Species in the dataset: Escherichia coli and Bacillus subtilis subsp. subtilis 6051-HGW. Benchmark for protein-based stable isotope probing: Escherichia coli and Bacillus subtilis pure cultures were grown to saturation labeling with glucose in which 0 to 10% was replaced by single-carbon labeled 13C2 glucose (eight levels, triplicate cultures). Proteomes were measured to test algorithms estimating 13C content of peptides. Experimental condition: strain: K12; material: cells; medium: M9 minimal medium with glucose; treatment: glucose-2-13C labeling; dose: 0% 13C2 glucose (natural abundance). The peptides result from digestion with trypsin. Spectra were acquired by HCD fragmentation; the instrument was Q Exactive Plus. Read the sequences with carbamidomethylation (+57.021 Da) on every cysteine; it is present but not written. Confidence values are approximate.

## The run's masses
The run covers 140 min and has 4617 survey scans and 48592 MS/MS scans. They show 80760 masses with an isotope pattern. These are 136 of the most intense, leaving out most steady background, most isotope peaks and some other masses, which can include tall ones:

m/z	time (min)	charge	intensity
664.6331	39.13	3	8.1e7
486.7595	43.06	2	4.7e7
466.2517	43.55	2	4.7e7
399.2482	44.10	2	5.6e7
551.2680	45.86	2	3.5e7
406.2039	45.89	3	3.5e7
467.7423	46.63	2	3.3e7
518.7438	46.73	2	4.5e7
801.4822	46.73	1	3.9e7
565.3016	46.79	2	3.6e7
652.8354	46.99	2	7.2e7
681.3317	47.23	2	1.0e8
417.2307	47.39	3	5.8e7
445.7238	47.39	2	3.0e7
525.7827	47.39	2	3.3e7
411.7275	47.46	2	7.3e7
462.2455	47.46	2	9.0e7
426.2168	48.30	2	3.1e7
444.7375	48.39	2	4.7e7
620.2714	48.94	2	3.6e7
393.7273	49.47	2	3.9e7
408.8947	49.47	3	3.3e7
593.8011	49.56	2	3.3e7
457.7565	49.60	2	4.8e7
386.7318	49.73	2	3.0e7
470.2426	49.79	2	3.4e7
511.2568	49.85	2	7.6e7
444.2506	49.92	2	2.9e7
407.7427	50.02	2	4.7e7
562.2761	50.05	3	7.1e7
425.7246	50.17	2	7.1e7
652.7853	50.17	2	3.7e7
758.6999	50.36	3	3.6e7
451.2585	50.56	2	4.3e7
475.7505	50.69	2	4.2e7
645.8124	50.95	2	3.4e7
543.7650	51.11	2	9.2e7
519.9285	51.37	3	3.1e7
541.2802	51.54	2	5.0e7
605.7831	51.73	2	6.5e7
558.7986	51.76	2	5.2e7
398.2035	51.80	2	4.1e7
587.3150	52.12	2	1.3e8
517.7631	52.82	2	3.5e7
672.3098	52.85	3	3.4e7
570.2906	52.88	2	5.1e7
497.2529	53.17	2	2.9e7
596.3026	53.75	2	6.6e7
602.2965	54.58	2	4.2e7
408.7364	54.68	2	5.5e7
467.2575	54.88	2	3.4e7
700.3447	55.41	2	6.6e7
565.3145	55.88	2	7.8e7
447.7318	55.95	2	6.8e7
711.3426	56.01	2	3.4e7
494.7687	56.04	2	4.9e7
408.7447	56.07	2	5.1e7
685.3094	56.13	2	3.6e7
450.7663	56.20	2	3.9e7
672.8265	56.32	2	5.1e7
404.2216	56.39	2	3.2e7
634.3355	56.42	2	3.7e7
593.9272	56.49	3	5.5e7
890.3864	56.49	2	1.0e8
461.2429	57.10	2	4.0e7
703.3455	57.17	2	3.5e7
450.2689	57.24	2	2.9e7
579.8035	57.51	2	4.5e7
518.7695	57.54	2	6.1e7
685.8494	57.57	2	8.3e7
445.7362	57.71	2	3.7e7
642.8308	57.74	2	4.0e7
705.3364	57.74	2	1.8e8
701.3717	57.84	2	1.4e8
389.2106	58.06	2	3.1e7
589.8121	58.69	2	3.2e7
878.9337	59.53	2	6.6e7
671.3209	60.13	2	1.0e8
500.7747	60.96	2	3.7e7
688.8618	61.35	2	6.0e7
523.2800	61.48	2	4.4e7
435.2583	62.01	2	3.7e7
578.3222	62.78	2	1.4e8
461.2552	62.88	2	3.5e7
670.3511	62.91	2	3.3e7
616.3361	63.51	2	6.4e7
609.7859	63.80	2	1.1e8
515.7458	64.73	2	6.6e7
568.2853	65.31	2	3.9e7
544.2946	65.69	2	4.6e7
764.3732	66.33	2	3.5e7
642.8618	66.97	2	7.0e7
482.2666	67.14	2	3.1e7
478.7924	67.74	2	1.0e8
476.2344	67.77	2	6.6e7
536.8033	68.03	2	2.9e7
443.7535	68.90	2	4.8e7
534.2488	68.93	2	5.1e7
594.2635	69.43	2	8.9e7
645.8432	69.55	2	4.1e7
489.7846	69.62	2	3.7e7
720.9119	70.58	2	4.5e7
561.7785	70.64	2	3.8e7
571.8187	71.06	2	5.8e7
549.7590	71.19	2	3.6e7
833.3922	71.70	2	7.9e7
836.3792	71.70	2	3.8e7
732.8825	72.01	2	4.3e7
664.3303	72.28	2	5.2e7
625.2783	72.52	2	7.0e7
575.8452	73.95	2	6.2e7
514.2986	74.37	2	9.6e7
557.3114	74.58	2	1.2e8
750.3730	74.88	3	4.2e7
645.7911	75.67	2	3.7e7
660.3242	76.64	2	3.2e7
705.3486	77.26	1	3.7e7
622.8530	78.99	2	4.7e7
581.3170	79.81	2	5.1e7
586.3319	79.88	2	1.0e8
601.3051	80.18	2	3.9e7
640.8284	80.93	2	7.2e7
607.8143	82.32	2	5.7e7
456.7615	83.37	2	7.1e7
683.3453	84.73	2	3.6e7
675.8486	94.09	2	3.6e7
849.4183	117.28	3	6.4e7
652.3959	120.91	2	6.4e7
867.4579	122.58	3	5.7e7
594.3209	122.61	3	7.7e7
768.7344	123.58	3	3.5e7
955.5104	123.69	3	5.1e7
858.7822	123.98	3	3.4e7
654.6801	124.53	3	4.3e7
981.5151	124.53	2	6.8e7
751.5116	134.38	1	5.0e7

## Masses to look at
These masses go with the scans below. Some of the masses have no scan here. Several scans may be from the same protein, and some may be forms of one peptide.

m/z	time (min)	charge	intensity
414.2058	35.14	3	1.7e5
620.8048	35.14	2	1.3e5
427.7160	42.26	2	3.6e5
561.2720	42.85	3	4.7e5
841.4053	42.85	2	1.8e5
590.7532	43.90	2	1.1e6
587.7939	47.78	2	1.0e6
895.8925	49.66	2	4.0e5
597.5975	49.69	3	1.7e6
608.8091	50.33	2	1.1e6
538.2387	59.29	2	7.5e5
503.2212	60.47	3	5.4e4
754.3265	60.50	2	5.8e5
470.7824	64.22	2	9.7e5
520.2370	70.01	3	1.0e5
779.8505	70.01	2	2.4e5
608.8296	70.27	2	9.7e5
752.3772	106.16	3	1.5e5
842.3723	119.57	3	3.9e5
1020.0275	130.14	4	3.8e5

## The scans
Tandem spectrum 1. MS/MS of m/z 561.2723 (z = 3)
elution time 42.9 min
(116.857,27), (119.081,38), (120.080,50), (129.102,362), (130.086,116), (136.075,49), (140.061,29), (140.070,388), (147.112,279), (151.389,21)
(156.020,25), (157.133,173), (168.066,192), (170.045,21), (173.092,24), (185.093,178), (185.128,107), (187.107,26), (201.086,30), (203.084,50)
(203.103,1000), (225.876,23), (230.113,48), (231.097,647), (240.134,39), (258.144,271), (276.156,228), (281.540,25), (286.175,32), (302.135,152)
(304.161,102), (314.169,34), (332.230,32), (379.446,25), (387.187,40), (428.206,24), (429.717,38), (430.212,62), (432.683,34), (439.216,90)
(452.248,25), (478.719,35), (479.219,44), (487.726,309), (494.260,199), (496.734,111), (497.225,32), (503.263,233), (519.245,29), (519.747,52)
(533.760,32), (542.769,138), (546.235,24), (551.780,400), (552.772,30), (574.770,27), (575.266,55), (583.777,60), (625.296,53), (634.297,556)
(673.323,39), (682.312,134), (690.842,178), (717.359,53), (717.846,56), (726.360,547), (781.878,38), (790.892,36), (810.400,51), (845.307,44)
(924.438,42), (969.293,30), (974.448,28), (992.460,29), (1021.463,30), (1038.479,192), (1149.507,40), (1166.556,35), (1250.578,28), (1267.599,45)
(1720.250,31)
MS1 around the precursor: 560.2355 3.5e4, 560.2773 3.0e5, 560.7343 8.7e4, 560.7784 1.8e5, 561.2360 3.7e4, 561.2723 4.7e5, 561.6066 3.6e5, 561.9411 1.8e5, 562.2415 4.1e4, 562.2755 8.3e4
Matched peaks:
| m/z | ion |
|---|---|
| 147.112 | y1 +K |
| 276.156 | y2 +E |
| 203.103 | y3++ +E |
| 519.245 | y4 +N |
| 682.312 | y5 +Y |
| 810.400 | y6 +K |
| 924.438 | y7 +N |
| 1038.479 | y8 +N |
| 519.747 | y8++ |
| 1166.556 | y9 +Q |
| 583.777 | y9++ |
| 1267.599 | y10 +T |
| 634.297 | y10++ |
| 690.842 | y11++ +L |
| 726.360 | y12++ +A |
| 790.892 | y13++ +E |
| 231.097 | b2 +TE |
| 302.135 | b3 +A |
| 129.102 | y1-H2O |
| 130.086 | y1-NH3 |
| 258.144 | y2-H2O |
| 387.187 | y3-H2O |
| 1021.463 | y8-NH3 |
| 1149.507 | y9-NH3 |
| 574.770 | y9-H2O++ |
| 575.266 | y9-NH3++ |
| 1250.578 | y10-NH3 |
| 625.296 | y10-H2O++ |
| 717.359 | y12-H2O++ |
| 717.846 | y12-NH3++ |
| 781.878 | y13-H2O++ |
| 157.133 | internal-AL-CO |
| 173.092 | internal-EA-CO |
| 185.128 | internal-AL |
| 201.086 | internal-EA |
| 230.113 | internal-TQ |
| 286.175 | internal-ALT |
| 314.169 | internal-EAL |
| 136.075 | imm(Y) |
ID: TEALTQNNKYNEEK, 0.99
From: Protein TraG (traG, P33790)

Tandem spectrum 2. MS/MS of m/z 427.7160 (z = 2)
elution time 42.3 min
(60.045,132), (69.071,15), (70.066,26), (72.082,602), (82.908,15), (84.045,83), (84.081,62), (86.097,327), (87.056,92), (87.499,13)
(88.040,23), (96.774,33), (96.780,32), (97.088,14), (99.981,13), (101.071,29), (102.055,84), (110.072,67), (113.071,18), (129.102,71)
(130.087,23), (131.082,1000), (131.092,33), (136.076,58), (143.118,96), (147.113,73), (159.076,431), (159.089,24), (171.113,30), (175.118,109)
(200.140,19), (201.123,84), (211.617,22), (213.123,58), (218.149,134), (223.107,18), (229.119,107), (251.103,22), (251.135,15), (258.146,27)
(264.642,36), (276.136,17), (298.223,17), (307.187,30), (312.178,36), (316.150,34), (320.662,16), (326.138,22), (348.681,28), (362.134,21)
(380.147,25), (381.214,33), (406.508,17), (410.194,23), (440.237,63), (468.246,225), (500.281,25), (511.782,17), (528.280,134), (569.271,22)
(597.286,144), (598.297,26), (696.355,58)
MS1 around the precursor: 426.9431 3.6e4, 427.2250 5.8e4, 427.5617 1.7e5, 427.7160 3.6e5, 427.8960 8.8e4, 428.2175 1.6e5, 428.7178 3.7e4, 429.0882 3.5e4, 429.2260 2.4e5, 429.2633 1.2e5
Matched peaks:
| m/z | ion |
|---|---|
| 147.113 | y1 +K |
| 218.149 | y2 +A |
| 381.214 | y3 +Y |
| 468.246 | y4 +S |
| 597.286 | y5 +E |
| 696.355 | y6 +V |
| 348.681 | y6++ |
| 159.076 | b2 +SA |
| 258.146 | b3 +V |
| 129.102 | y1-H2O |
| 130.087 | y1-NH3 |
| 200.140 | y2-H2O |
| 201.123 | y2-NH3 |
| 60.045 | a1 |
| 131.082 | a2 |
| 143.118 | internal-AV-CO |
| 171.113 | internal-AV |
| 223.107 | internal-SY-CO |
| 229.119 | internal-VE |
| 251.103 | internal-SY |
| 316.150 | internal-VES |
| 362.134 | internal-ESY-H2O |
| 380.147 | internal-ESY |
| 72.082 | imm(V) |
| 84.045 | imm(E-H2O) |
| 84.081 | imm(K-NH3) |
| 102.055 | imm(E) |
| 136.076 | imm(Y) |
ID: SAVESYAK, 0.99
From: Protein TraG (traG, P33790)

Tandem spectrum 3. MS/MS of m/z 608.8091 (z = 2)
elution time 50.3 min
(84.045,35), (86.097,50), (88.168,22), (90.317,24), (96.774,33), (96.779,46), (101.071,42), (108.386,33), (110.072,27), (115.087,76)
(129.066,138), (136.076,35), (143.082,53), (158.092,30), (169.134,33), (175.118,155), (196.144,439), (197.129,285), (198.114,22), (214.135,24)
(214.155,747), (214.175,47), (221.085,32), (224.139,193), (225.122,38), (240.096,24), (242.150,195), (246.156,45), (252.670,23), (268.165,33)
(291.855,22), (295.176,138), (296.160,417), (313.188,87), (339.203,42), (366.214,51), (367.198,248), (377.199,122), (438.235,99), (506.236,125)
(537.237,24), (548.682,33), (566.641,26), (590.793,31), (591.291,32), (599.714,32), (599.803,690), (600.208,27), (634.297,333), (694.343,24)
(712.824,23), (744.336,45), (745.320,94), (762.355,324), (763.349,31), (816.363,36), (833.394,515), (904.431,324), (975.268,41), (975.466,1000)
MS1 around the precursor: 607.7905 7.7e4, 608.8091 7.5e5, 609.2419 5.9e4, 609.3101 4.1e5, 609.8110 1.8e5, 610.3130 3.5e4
Matched peaks:
| m/z | ion |
|---|---|
| 175.118 | y1 +R |
| 246.156 | y2 +A |
| 377.199 | y3 +M |
| 506.236 | y4 +E |
| 634.297 | y5 +Q |
| 762.355 | y6 +Q |
| 833.394 | y7 +A |
| 904.431 | y8 +A |
| 975.466 | y9 +A |
| 242.150 | b2 +QI |
| 313.188 | b3 +A |
| 158.092 | y1-NH3 |
| 816.363 | y7-NH3 |
| 224.139 | b2-H2O |
| 225.122 | b2-NH3 |
| 295.176 | b3-H2O |
| 296.160 | b3-NH3 |
| 366.214 | b4-H2O |
| 367.198 | b4-NH3 |
| 438.235 | b5-NH3 |
| 101.071 | a1 |
| 214.155 | a2 |
| 599.803 | prec-H2O++ |
| 115.087 | internal-AA-CO |
| 143.082 | internal-AA |
| 84.045 | imm(E-H2O) |
| 86.097 | imm(L/I) |
ID: QIAAAQQEMAR, 0.99
From: Protein TraG (traG, P33790)

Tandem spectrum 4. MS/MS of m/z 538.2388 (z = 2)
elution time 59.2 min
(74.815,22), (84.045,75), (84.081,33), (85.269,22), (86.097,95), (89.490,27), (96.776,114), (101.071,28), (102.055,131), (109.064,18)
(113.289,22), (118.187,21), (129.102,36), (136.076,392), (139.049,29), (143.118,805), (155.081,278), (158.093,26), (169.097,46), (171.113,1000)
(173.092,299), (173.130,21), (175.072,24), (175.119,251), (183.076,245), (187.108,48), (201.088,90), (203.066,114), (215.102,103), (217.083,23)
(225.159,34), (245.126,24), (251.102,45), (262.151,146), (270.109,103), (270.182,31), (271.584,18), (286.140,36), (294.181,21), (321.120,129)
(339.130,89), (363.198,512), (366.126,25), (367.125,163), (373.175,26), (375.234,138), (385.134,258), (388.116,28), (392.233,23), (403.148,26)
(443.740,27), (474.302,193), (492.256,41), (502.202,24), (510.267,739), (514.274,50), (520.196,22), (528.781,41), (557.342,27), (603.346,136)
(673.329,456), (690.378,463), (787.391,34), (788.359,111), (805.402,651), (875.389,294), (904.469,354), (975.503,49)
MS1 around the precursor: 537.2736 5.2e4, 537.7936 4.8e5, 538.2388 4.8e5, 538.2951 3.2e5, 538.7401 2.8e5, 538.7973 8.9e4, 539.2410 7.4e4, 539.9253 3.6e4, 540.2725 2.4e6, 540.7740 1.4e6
Matched peaks:
| m/z | ion |
|---|---|
| 175.119 | y1 +R |
| 262.151 | y2 +S |
| 363.198 | y3 +T |
| 510.267 | y4 +F |
| 673.329 | y5 +Y |
| 788.359 | y6 +D |
| 875.389 | y7 +S |
| 201.088 | b2 +EA |
| 403.148 | b4 +SD |
| 158.093 | y1-NH3 |
| 245.126 | y2-NH3 |
| 492.256 | y4-H2O |
| 183.076 | b2-H2O |
| 270.109 | b3-H2O |
| 385.134 | b4-H2O |
| 102.055 | a1 |
| 173.092 | a2 |
| 175.072 | internal-SD-CO |
| 203.066 | internal-SD |
| 84.045 | imm(E-H2O) |
| 136.076 | imm(Y) |
ID: EASDYFTSR, 0.99
From: Protein TraG (traG, P33790)
Likely co-fragmented peptide: VAVDSEVTVR, 2+, precursor 537.79. Ions: b2 171.113, b3 270.182, y3 375.234, y4 474.302, y5 603.346, y6 690.378, y7 805.402, y8 904.469

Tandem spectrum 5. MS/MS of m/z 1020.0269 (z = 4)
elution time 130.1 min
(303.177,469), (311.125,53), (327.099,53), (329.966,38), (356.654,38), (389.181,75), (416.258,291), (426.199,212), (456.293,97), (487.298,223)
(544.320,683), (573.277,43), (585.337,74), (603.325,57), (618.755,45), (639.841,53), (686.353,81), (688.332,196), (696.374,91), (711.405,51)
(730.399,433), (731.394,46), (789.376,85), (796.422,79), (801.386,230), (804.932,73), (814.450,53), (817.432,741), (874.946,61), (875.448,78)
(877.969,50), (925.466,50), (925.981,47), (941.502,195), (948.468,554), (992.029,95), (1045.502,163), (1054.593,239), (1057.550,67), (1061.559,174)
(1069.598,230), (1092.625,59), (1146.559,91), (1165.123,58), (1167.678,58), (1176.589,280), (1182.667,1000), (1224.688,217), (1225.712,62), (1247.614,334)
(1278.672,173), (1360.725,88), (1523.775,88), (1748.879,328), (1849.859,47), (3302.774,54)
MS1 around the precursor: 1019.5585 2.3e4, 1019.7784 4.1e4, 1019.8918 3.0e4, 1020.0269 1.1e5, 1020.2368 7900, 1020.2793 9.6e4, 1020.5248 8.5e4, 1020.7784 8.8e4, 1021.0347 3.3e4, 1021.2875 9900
Matched peaks: no assignments
ID: no peptide assigned

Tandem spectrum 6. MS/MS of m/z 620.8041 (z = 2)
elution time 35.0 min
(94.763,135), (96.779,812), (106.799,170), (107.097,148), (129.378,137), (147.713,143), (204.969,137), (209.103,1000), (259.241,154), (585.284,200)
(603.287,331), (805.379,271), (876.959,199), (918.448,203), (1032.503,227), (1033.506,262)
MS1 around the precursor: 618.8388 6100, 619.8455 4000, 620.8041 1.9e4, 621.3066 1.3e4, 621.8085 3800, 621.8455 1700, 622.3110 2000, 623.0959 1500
Matched peaks:
| m/z | ion |
|---|---|
| 805.379 | y7 |
| 918.448 | y8 +I |
| 1032.503 | y9 +N |
| 585.284 | y10++ +H |
| 209.103 | b2 +AH |
| 1033.506 | y9 isotope |
ID: AHNISNEQATR, 0.90
From: Protein TraG (traG, P33790)

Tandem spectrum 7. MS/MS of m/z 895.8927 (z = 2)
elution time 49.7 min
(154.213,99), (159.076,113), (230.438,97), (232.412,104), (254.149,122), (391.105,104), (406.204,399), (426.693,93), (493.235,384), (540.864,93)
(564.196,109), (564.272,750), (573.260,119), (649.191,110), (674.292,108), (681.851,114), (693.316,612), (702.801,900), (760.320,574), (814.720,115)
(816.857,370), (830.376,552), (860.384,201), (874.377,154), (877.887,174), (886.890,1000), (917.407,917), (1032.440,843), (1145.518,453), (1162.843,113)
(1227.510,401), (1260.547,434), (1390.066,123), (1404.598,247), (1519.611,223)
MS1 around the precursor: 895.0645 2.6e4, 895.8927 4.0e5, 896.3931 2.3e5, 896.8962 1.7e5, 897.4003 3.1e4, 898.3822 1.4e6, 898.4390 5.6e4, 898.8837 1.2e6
Matched peaks:
| m/z | ion |
|---|---|
| 406.204 | y4 |
| 493.235 | y5 +S |
| 564.272 | y6 +A |
| 693.316 | y7 +E |
| 830.376 | y8 +H |
| 917.407 | y9 +S |
| 1032.440 | y10 +D |
| 1145.518 | y11 +L |
| 573.260 | y11++ |
| 1260.547 | y12 +D |
| 674.292 | y13++ +S |
| 1404.598 | y14 +G |
| 702.801 | y14++ |
| 1519.611 | y15 +D |
| 760.320 | y15++ |
| 816.857 | y16++ +I |
| 860.384 | y17++ +S |
| 159.076 | b2 +AS |
| 874.377 | b9 |
| 1227.510 | b12 +SHE |
| 254.149 | b3-H2O |
| 886.890 | prec-H2O++ |
ID: ASIDGSDLDSHEASSGSR, 0.99
From: Protein TraG (traG, P33790)

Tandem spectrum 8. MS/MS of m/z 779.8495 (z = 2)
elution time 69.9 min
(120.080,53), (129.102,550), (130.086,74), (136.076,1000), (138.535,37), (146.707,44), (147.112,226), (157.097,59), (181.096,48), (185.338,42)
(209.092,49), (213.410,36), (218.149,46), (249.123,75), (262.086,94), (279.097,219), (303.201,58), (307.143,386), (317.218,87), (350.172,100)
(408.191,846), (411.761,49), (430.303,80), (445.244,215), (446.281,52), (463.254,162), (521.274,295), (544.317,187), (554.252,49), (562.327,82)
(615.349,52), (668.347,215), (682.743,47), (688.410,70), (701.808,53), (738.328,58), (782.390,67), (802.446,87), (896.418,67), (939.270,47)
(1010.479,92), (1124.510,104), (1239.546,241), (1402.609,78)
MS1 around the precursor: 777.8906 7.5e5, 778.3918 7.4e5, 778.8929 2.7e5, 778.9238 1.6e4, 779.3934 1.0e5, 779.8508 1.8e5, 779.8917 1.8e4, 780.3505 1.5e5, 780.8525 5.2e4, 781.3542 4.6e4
Matched peaks:
| m/z | ion |
|---|---|
| 147.112 | y1 +K |
| 307.143 | y2 +C |
| 408.191 | y3 +T |
| 521.274 | y4 +I |
| 668.347 | y5 +F |
| 782.390 | y6 +N |
| 896.418 | y7 +N |
| 1010.479 | y8 +N |
| 1124.510 | y9 +N |
| 1239.546 | y10 +D |
| 1402.609 | y11 +Y |
| 701.808 | y11++ |
| 157.097 | b2 +GV |
| 130.086 | y1-NH3 |
| 554.252 | y9-NH3++ |
| 129.102 | a2 |
| 262.086 | internal-TC |
| 279.097 | internal-YD |
| 120.080 | imm(F) |
| 136.076 | imm(Y) |
ID: GVYDNNNNFITCK, 0.99
From: Protein TraG (traG, P33790)

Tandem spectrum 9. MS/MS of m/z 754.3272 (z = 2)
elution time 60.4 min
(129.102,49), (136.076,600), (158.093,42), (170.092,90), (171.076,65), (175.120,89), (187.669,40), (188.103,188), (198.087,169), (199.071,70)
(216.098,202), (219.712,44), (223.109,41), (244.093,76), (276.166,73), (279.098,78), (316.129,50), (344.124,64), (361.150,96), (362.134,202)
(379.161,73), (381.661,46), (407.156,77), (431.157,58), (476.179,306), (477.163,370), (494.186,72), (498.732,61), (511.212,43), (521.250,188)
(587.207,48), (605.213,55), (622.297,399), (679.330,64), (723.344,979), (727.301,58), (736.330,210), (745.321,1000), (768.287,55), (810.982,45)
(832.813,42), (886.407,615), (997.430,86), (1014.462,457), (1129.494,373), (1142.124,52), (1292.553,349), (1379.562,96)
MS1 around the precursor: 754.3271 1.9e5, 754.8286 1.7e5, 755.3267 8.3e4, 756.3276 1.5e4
Matched peaks:
| m/z | ion |
|---|---|
| 175.120 | y1 +R |
| 276.166 | y2 +T |
| 521.250 | y4 +NM |
| 622.297 | y5 +T |
| 723.344 | y6 +T |
| 886.407 | y7 +Y |
| 1014.462 | y8 +Q |
| 1129.494 | y9 +D |
| 1292.553 | y10 +Y |
| 216.098 | b2 +QS |
| 379.161 | b3 +Y |
| 494.186 | b4 +D |
| 158.093 | y1-NH3 |
| 498.732 | y8-H2O++ |
| 198.087 | b2-H2O |
| 199.071 | b2-NH3 |
| 361.150 | b3-H2O |
| 362.134 | b3-NH3 |
| 476.179 | b4-H2O |
| 477.163 | b4-NH3 |
| 768.287 | b6-NH3 |
| 188.103 | a2 |
| 745.321 | prec-H2O++ |
| 244.093 | internal-DQ |
| 279.098 | internal-YD |
| 407.156 | internal-YDQ |
| 136.076 | imm(Y) |
ID: QSYDQYTTNMTR, 0.99
From: Protein TraG (traG, P33790)

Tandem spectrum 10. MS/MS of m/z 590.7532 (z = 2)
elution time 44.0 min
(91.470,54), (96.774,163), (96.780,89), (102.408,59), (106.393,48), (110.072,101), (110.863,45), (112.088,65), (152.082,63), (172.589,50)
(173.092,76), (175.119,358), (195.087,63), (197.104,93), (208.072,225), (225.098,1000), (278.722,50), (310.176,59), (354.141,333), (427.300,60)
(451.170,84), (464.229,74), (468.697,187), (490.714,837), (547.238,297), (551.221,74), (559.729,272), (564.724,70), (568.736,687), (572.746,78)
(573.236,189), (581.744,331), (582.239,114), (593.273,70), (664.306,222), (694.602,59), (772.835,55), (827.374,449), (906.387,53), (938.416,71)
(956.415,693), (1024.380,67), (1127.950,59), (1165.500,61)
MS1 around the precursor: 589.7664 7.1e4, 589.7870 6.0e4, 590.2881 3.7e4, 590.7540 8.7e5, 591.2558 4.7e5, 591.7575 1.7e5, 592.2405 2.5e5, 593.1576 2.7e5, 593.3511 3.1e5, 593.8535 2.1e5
Matched peaks:
| m/z | ion |
|---|---|
| 175.119 | y1 +R |
| 464.229 | y4 +MAS |
| 593.273 | y5 +E |
| 664.306 | y6 +A |
| 827.374 | y7 +Y |
| 956.415 | y8 +E |
| 547.238 | y9++ +H |
| 225.098 | b2 +SH |
| 354.141 | b3 +E |
| 197.104 | a2 |
| 582.239 | prec-NH3++ |
| 110.072 | imm(H) |
| 112.088 | imm(R-NH3) |
ID: SHEYAEMASR, 0.90
From: Protein TraG (traG, P33790)

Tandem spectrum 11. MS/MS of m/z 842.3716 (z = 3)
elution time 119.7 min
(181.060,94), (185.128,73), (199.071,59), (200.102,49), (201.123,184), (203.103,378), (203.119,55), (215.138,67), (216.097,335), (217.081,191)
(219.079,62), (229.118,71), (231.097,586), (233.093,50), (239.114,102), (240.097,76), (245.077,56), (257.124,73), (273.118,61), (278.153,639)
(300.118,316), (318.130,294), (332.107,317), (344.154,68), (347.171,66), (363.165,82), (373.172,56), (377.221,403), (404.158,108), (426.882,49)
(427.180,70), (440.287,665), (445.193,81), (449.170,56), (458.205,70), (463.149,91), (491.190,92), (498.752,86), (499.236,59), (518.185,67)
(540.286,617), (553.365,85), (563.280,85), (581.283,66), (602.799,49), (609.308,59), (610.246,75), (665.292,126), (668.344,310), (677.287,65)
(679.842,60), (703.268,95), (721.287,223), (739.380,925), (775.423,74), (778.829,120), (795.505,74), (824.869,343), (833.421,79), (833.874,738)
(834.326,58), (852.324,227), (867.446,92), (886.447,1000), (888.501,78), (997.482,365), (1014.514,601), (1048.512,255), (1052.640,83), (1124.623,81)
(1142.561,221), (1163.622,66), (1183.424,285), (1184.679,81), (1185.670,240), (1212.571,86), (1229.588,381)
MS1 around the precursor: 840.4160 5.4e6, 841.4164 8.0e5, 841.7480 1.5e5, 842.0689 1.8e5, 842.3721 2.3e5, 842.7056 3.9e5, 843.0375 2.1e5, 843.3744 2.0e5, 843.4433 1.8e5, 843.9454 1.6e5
Matched peaks:
| m/z | ion |
|---|---|
| 278.153 | y2 +MK |
| 377.221 | y3 +V |
| 540.286 | y4 +Y |
| 668.344 | y5 +Q |
| 739.380 | y6 +A |
| 886.447 | y7 +F |
| 1014.514 | y8 +Q |
| 1142.561 | y9 +Q |
| 1229.588 | y10 +S |
| 231.097 | b2 +TE |
| 318.130 | b3 +S |
| 449.170 | b4 +M |
| 721.287 | b7 +SGQ |
| 852.324 | b8 +M |
| 1183.424 | b11 +SED |
| 997.482 | y8-NH3 |
| 1212.571 | y10-NH3 |
| 300.118 | b3-H2O |
| 703.268 | b7-H2O |
| 203.103 | a2 |
| 199.071 | internal-ES-H2O |
| 200.102 | internal-AQ |
| 201.123 | internal-LS |
| 216.097 | internal-SQ |
| 217.081 | internal-ES |
| 219.079 | internal-SM |
| 229.118 | internal-DL |
| 245.077 | internal-ED |
| 257.124 | internal-QQ |
| 273.118 | internal-SGQ |
| 332.107 | internal-SED |
| 344.154 | internal-SQQ |
| 347.171 | internal-QFA |
| 363.165 | internal-AQY |
| 404.158 | internal-MSGQ |
| 445.193 | internal-SEDL |
| 463.149 | internal-MSED |
ID: TESMSGQMSEDLSQQFAQYVMK, 0.99
From: Protein TraG (traG, P33790)

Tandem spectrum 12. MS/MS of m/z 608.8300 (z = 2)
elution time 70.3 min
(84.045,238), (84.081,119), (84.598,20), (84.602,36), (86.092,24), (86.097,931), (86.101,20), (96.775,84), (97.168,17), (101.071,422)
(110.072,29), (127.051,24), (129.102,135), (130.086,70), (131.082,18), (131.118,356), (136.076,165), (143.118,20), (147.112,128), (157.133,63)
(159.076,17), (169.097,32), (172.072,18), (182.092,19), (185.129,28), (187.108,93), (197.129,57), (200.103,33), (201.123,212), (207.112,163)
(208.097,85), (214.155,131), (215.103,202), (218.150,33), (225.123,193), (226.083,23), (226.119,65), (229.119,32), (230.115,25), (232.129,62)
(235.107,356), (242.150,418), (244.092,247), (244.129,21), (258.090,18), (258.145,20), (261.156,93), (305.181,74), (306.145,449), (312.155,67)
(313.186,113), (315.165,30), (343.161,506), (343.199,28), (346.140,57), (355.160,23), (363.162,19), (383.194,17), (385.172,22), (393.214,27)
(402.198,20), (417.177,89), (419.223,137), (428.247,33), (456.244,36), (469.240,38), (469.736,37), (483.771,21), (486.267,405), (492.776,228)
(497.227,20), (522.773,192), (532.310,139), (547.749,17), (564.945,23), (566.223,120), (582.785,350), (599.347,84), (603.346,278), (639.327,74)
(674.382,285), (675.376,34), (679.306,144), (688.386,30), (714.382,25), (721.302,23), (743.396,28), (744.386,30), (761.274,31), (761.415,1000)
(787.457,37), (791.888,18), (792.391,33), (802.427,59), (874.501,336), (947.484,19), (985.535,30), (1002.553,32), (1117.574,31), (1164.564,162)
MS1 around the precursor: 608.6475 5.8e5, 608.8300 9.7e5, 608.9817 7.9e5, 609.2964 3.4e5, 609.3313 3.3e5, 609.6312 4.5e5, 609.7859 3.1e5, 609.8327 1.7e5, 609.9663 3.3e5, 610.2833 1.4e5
Matched peaks:
| m/z | ion |
|---|---|
| 147.112 | y1 +K |
| 218.150 | y2 +A |
| 305.181 | y3 +S |
| 419.223 | y4 +N |
| 532.310 | y5 +L |
| 603.346 | y6 +A |
| 674.382 | y7 +A |
| 761.415 | y8 +S |
| 874.501 | y9 +L |
| 1002.553 | y10 +Q |
| 1117.574 | y11 +D |
| 215.103 | b2 +VD |
| 343.161 | b3 +Q |
| 456.244 | b4 +L |
| 129.102 | y1-H2O |
| 130.086 | y1-NH3 |
| 201.123 | y2-NH3 |
| 402.198 | y4-NH3 |
| 744.386 | y8-NH3 |
| 985.535 | y10-NH3 |
| 492.776 | y10-H2O++ |
| 187.108 | a2 |
| 315.165 | a3 |
| 428.247 | a4 |
| 131.082 | internal-SA-CO |
| 157.133 | internal-AL-CO |
| 159.076 | internal-SA |
| 185.129 | internal-AL |
| 230.115 | internal-SAA |
| 244.092 | internal-DQ |
| 343.199 | internal-LSAA |
| 84.045 | imm(Q-NH3) |
| 84.081 | imm(K-NH3) |
| 86.097 | imm(L/I) |
| 101.071 | imm(Q) |
ID: VDQLSAALNSAK, 0.99
From: Protein TraG (traG, P33790)
Likely co-fragmented peptide: LQAYALPESHDIPQNK, 3+, precursor 608.65. Ions: b2 242.150, y2 261.156, b3 313.186, y4 486.267, y5 599.347, y6 714.382, y10 1164.564

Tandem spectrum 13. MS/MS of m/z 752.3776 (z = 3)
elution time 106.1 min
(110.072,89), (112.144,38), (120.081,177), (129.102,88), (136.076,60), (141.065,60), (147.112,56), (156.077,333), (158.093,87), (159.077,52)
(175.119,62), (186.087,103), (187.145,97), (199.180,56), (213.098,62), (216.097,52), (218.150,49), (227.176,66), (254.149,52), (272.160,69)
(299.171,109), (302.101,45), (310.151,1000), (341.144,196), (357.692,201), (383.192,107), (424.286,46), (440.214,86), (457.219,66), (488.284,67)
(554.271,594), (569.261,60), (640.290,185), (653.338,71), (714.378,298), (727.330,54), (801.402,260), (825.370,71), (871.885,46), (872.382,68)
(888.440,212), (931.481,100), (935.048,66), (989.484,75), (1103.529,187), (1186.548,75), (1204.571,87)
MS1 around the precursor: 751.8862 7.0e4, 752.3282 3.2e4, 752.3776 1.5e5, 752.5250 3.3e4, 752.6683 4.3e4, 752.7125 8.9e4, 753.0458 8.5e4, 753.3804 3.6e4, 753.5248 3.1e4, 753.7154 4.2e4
Matched peaks:
| m/z | ion |
|---|---|
| 175.119 | y1 +R |
| 488.284 | y4 +IAE |
| 714.378 | y6 +PE |
| 357.692 | y6++ |
| 801.402 | y7 +S |
| 888.440 | y8 +S |
| 989.484 | y9 +T |
| 1103.529 | y10 +N |
| 1204.571 | y11 +T |
| 186.087 | b2 +NA |
| 825.370 | b8 |
| 158.093 | a2 |
| 341.144 | internal-PQD |
| 440.214 | internal-PQDV |
| 640.290 | internal-PQDVEA |
ID: NAPQDVEAILTNTSSPEIAER, 0.99
From: Protein TraG (traG, P33790)

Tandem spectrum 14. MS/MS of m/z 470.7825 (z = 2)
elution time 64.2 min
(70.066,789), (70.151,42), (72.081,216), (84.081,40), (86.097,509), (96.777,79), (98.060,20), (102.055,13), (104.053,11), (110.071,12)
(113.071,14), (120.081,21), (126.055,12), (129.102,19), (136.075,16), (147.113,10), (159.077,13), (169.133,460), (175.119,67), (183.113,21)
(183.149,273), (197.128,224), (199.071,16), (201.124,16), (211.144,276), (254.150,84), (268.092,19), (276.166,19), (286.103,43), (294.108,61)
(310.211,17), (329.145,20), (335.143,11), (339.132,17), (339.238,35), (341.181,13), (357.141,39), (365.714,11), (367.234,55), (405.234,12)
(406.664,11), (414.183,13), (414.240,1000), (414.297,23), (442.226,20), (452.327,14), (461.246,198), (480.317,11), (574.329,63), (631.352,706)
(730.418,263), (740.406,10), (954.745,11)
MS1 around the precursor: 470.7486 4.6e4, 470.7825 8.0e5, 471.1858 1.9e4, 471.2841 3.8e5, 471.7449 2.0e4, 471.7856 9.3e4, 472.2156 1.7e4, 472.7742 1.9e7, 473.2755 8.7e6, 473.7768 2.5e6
Matched peaks:
| m/z | ion |
|---|---|
| 175.119 | y1 +R |
| 276.166 | y2 +T |
| 461.246 | y4 +NA |
| 574.329 | y5 +I |
| 631.352 | y6 +G |
| 730.418 | y7 +V |
| 365.714 | y7++ |
| 414.240 | y8++ +P |
| 211.144 | b2 +LP |
| 310.211 | b3 +V |
| 367.234 | b4 +G |
| 480.317 | b5 +I |
| 405.234 | y8-H2O++ |
| 183.149 | a2 |
| 339.238 | a4 |
| 169.133 | internal-PV-CO |
| 197.128 | internal-PV |
| 254.150 | internal-PVG |
| 70.066 | imm(P) |
| 72.081 | imm(V) |
| 86.097 | imm(L/I) |
ID: LPVGINATR, 0.99
From: Protein TraG (traG, P33790)

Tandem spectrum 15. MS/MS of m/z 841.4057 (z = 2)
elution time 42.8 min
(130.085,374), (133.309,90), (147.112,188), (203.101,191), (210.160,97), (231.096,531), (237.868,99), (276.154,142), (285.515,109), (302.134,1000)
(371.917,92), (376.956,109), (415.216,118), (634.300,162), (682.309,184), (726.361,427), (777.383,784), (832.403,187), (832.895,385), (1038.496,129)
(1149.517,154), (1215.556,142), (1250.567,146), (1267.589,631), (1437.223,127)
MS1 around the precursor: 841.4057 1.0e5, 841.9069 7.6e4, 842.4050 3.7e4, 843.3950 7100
Same neutral mass as scan 1, in a different charge state and at about the same time. The peaks in common include scan 1's b3, y1, y2, y5, y8, y10, y10++ and y12++.
Matched peaks:
| m/z | ion |
|---|---|
| 147.112 | y1 +K |
| 276.154 | y2 +E |
| 682.309 | y5 +YNE |
| 1038.496 | y8 +NNK |
| 1267.589 | y10 +TQ |
| 634.300 | y10++ |
| 726.361 | y12++ +AL |
| 231.096 | b2 +TE |
| 302.134 | b3 +A |
| 415.216 | b4 +L |
| 130.085 | y1-NH3 |
| 1149.517 | y9-NH3 |
| 1250.567 | y10-NH3 |
| 203.101 | a2 |
| 832.403 | prec-H2O++ |
| 832.895 | prec-NH3++ |
ID: TEALTQNNKYNEEK, 0.99
From: Protein TraG (traG, P33790)

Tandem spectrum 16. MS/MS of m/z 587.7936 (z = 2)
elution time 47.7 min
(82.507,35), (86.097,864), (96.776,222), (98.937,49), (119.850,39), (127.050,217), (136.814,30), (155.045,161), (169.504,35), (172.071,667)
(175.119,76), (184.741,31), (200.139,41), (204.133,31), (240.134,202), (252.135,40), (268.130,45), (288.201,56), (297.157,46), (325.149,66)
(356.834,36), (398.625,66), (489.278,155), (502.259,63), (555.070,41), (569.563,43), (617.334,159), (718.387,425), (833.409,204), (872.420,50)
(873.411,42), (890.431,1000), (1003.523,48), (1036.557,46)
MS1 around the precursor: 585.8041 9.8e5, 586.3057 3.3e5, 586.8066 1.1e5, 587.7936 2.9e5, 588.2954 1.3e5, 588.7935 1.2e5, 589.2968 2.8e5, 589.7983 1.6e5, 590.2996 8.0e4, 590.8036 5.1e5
Matched peaks:
| m/z | ion |
|---|---|
| 175.119 | y1 +R |
| 288.201 | y2 +I |
| 489.278 | y4 +NS |
| 617.334 | y5 +Q |
| 718.387 | y6 +T |
| 833.409 | y7 +D |
| 890.431 | y8 +G |
| 1003.523 | y9 +I |
| 502.259 | y9++ |
| 172.071 | b2 +GN |
| 872.420 | y8-H2O |
| 873.411 | y8-NH3 |
| 155.045 | b2-NH3 |
| 268.130 | b3-NH3 |
| 325.149 | b4-NH3 |
| 86.097 | imm(L/I) |
ID: GNIGDTQNSIR, 0.99
From: Protein TraG (traG, P33790)

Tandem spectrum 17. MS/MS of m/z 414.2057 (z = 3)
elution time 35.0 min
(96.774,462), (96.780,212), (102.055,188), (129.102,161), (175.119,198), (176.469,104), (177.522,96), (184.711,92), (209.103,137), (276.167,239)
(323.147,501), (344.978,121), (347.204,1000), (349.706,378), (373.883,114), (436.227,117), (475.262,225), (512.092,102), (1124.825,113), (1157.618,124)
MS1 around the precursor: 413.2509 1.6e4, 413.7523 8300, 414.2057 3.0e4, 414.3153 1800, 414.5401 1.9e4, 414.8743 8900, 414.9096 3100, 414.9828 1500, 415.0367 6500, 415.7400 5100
Matched peaks:
| m/z | ion |
|---|---|
| 175.119 | y1 +R |
| 276.167 | y2 +T |
| 347.204 | y3 +A |
| 475.262 | y4 +Q |
| 209.103 | b2 +AH |
| 323.147 | b3 +N |
| 436.227 | b4 +I |
| 102.055 | imm(E) |
ID: AHNISNEQATR, 0.99
From: Protein TraG (traG, P33790)

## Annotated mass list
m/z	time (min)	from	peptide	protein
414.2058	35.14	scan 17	AHNISNEQATR	traG
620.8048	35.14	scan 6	AHNISNEQATR	traG
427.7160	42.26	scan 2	SAVESYAK	traG
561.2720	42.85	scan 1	TEALTQNNKYNEEK	traG
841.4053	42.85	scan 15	TEALTQNNKYNEEK	traG
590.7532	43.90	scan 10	SHEYAEMASR	traG
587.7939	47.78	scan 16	GNIGDTQNSIR	traG
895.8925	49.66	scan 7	ASIDGSDLDSHEASSGSR	traG
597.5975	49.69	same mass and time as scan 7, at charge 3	ASIDGSDLDSHEASSGSR	traG
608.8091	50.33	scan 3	QIAAAQQEMAR	traG
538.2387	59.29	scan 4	EASDYFTSR	traG
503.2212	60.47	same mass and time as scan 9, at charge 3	QSYDQYTTNMTR	traG
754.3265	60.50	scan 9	QSYDQYTTNMTR	traG
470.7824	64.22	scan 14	LPVGINATR	traG
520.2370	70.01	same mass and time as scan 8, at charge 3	GVYDNNNNFITCK	traG
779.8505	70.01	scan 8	GVYDNNNNFITCK	traG
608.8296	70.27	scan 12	VDQLSAALNSAK	traG
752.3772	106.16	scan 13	NAPQDVEAILTNTSSPEIAER	traG
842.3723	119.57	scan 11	TESMSGQMSEDLSQQFAQYVMK	traG
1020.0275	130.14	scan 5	not assigned	-

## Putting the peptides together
- Scans 1, 2, 3, 4, 6, 7, 8, 9, 10, 11, 12, 13, 14, 15, 16 and 17: 14 peptides of Protein TraG (traG, P33790). These scans cover residues 199-211, 515-534, 592-610, 652-669, 688-696, 713-789, 870-880 and 899-912 of its 938 residues.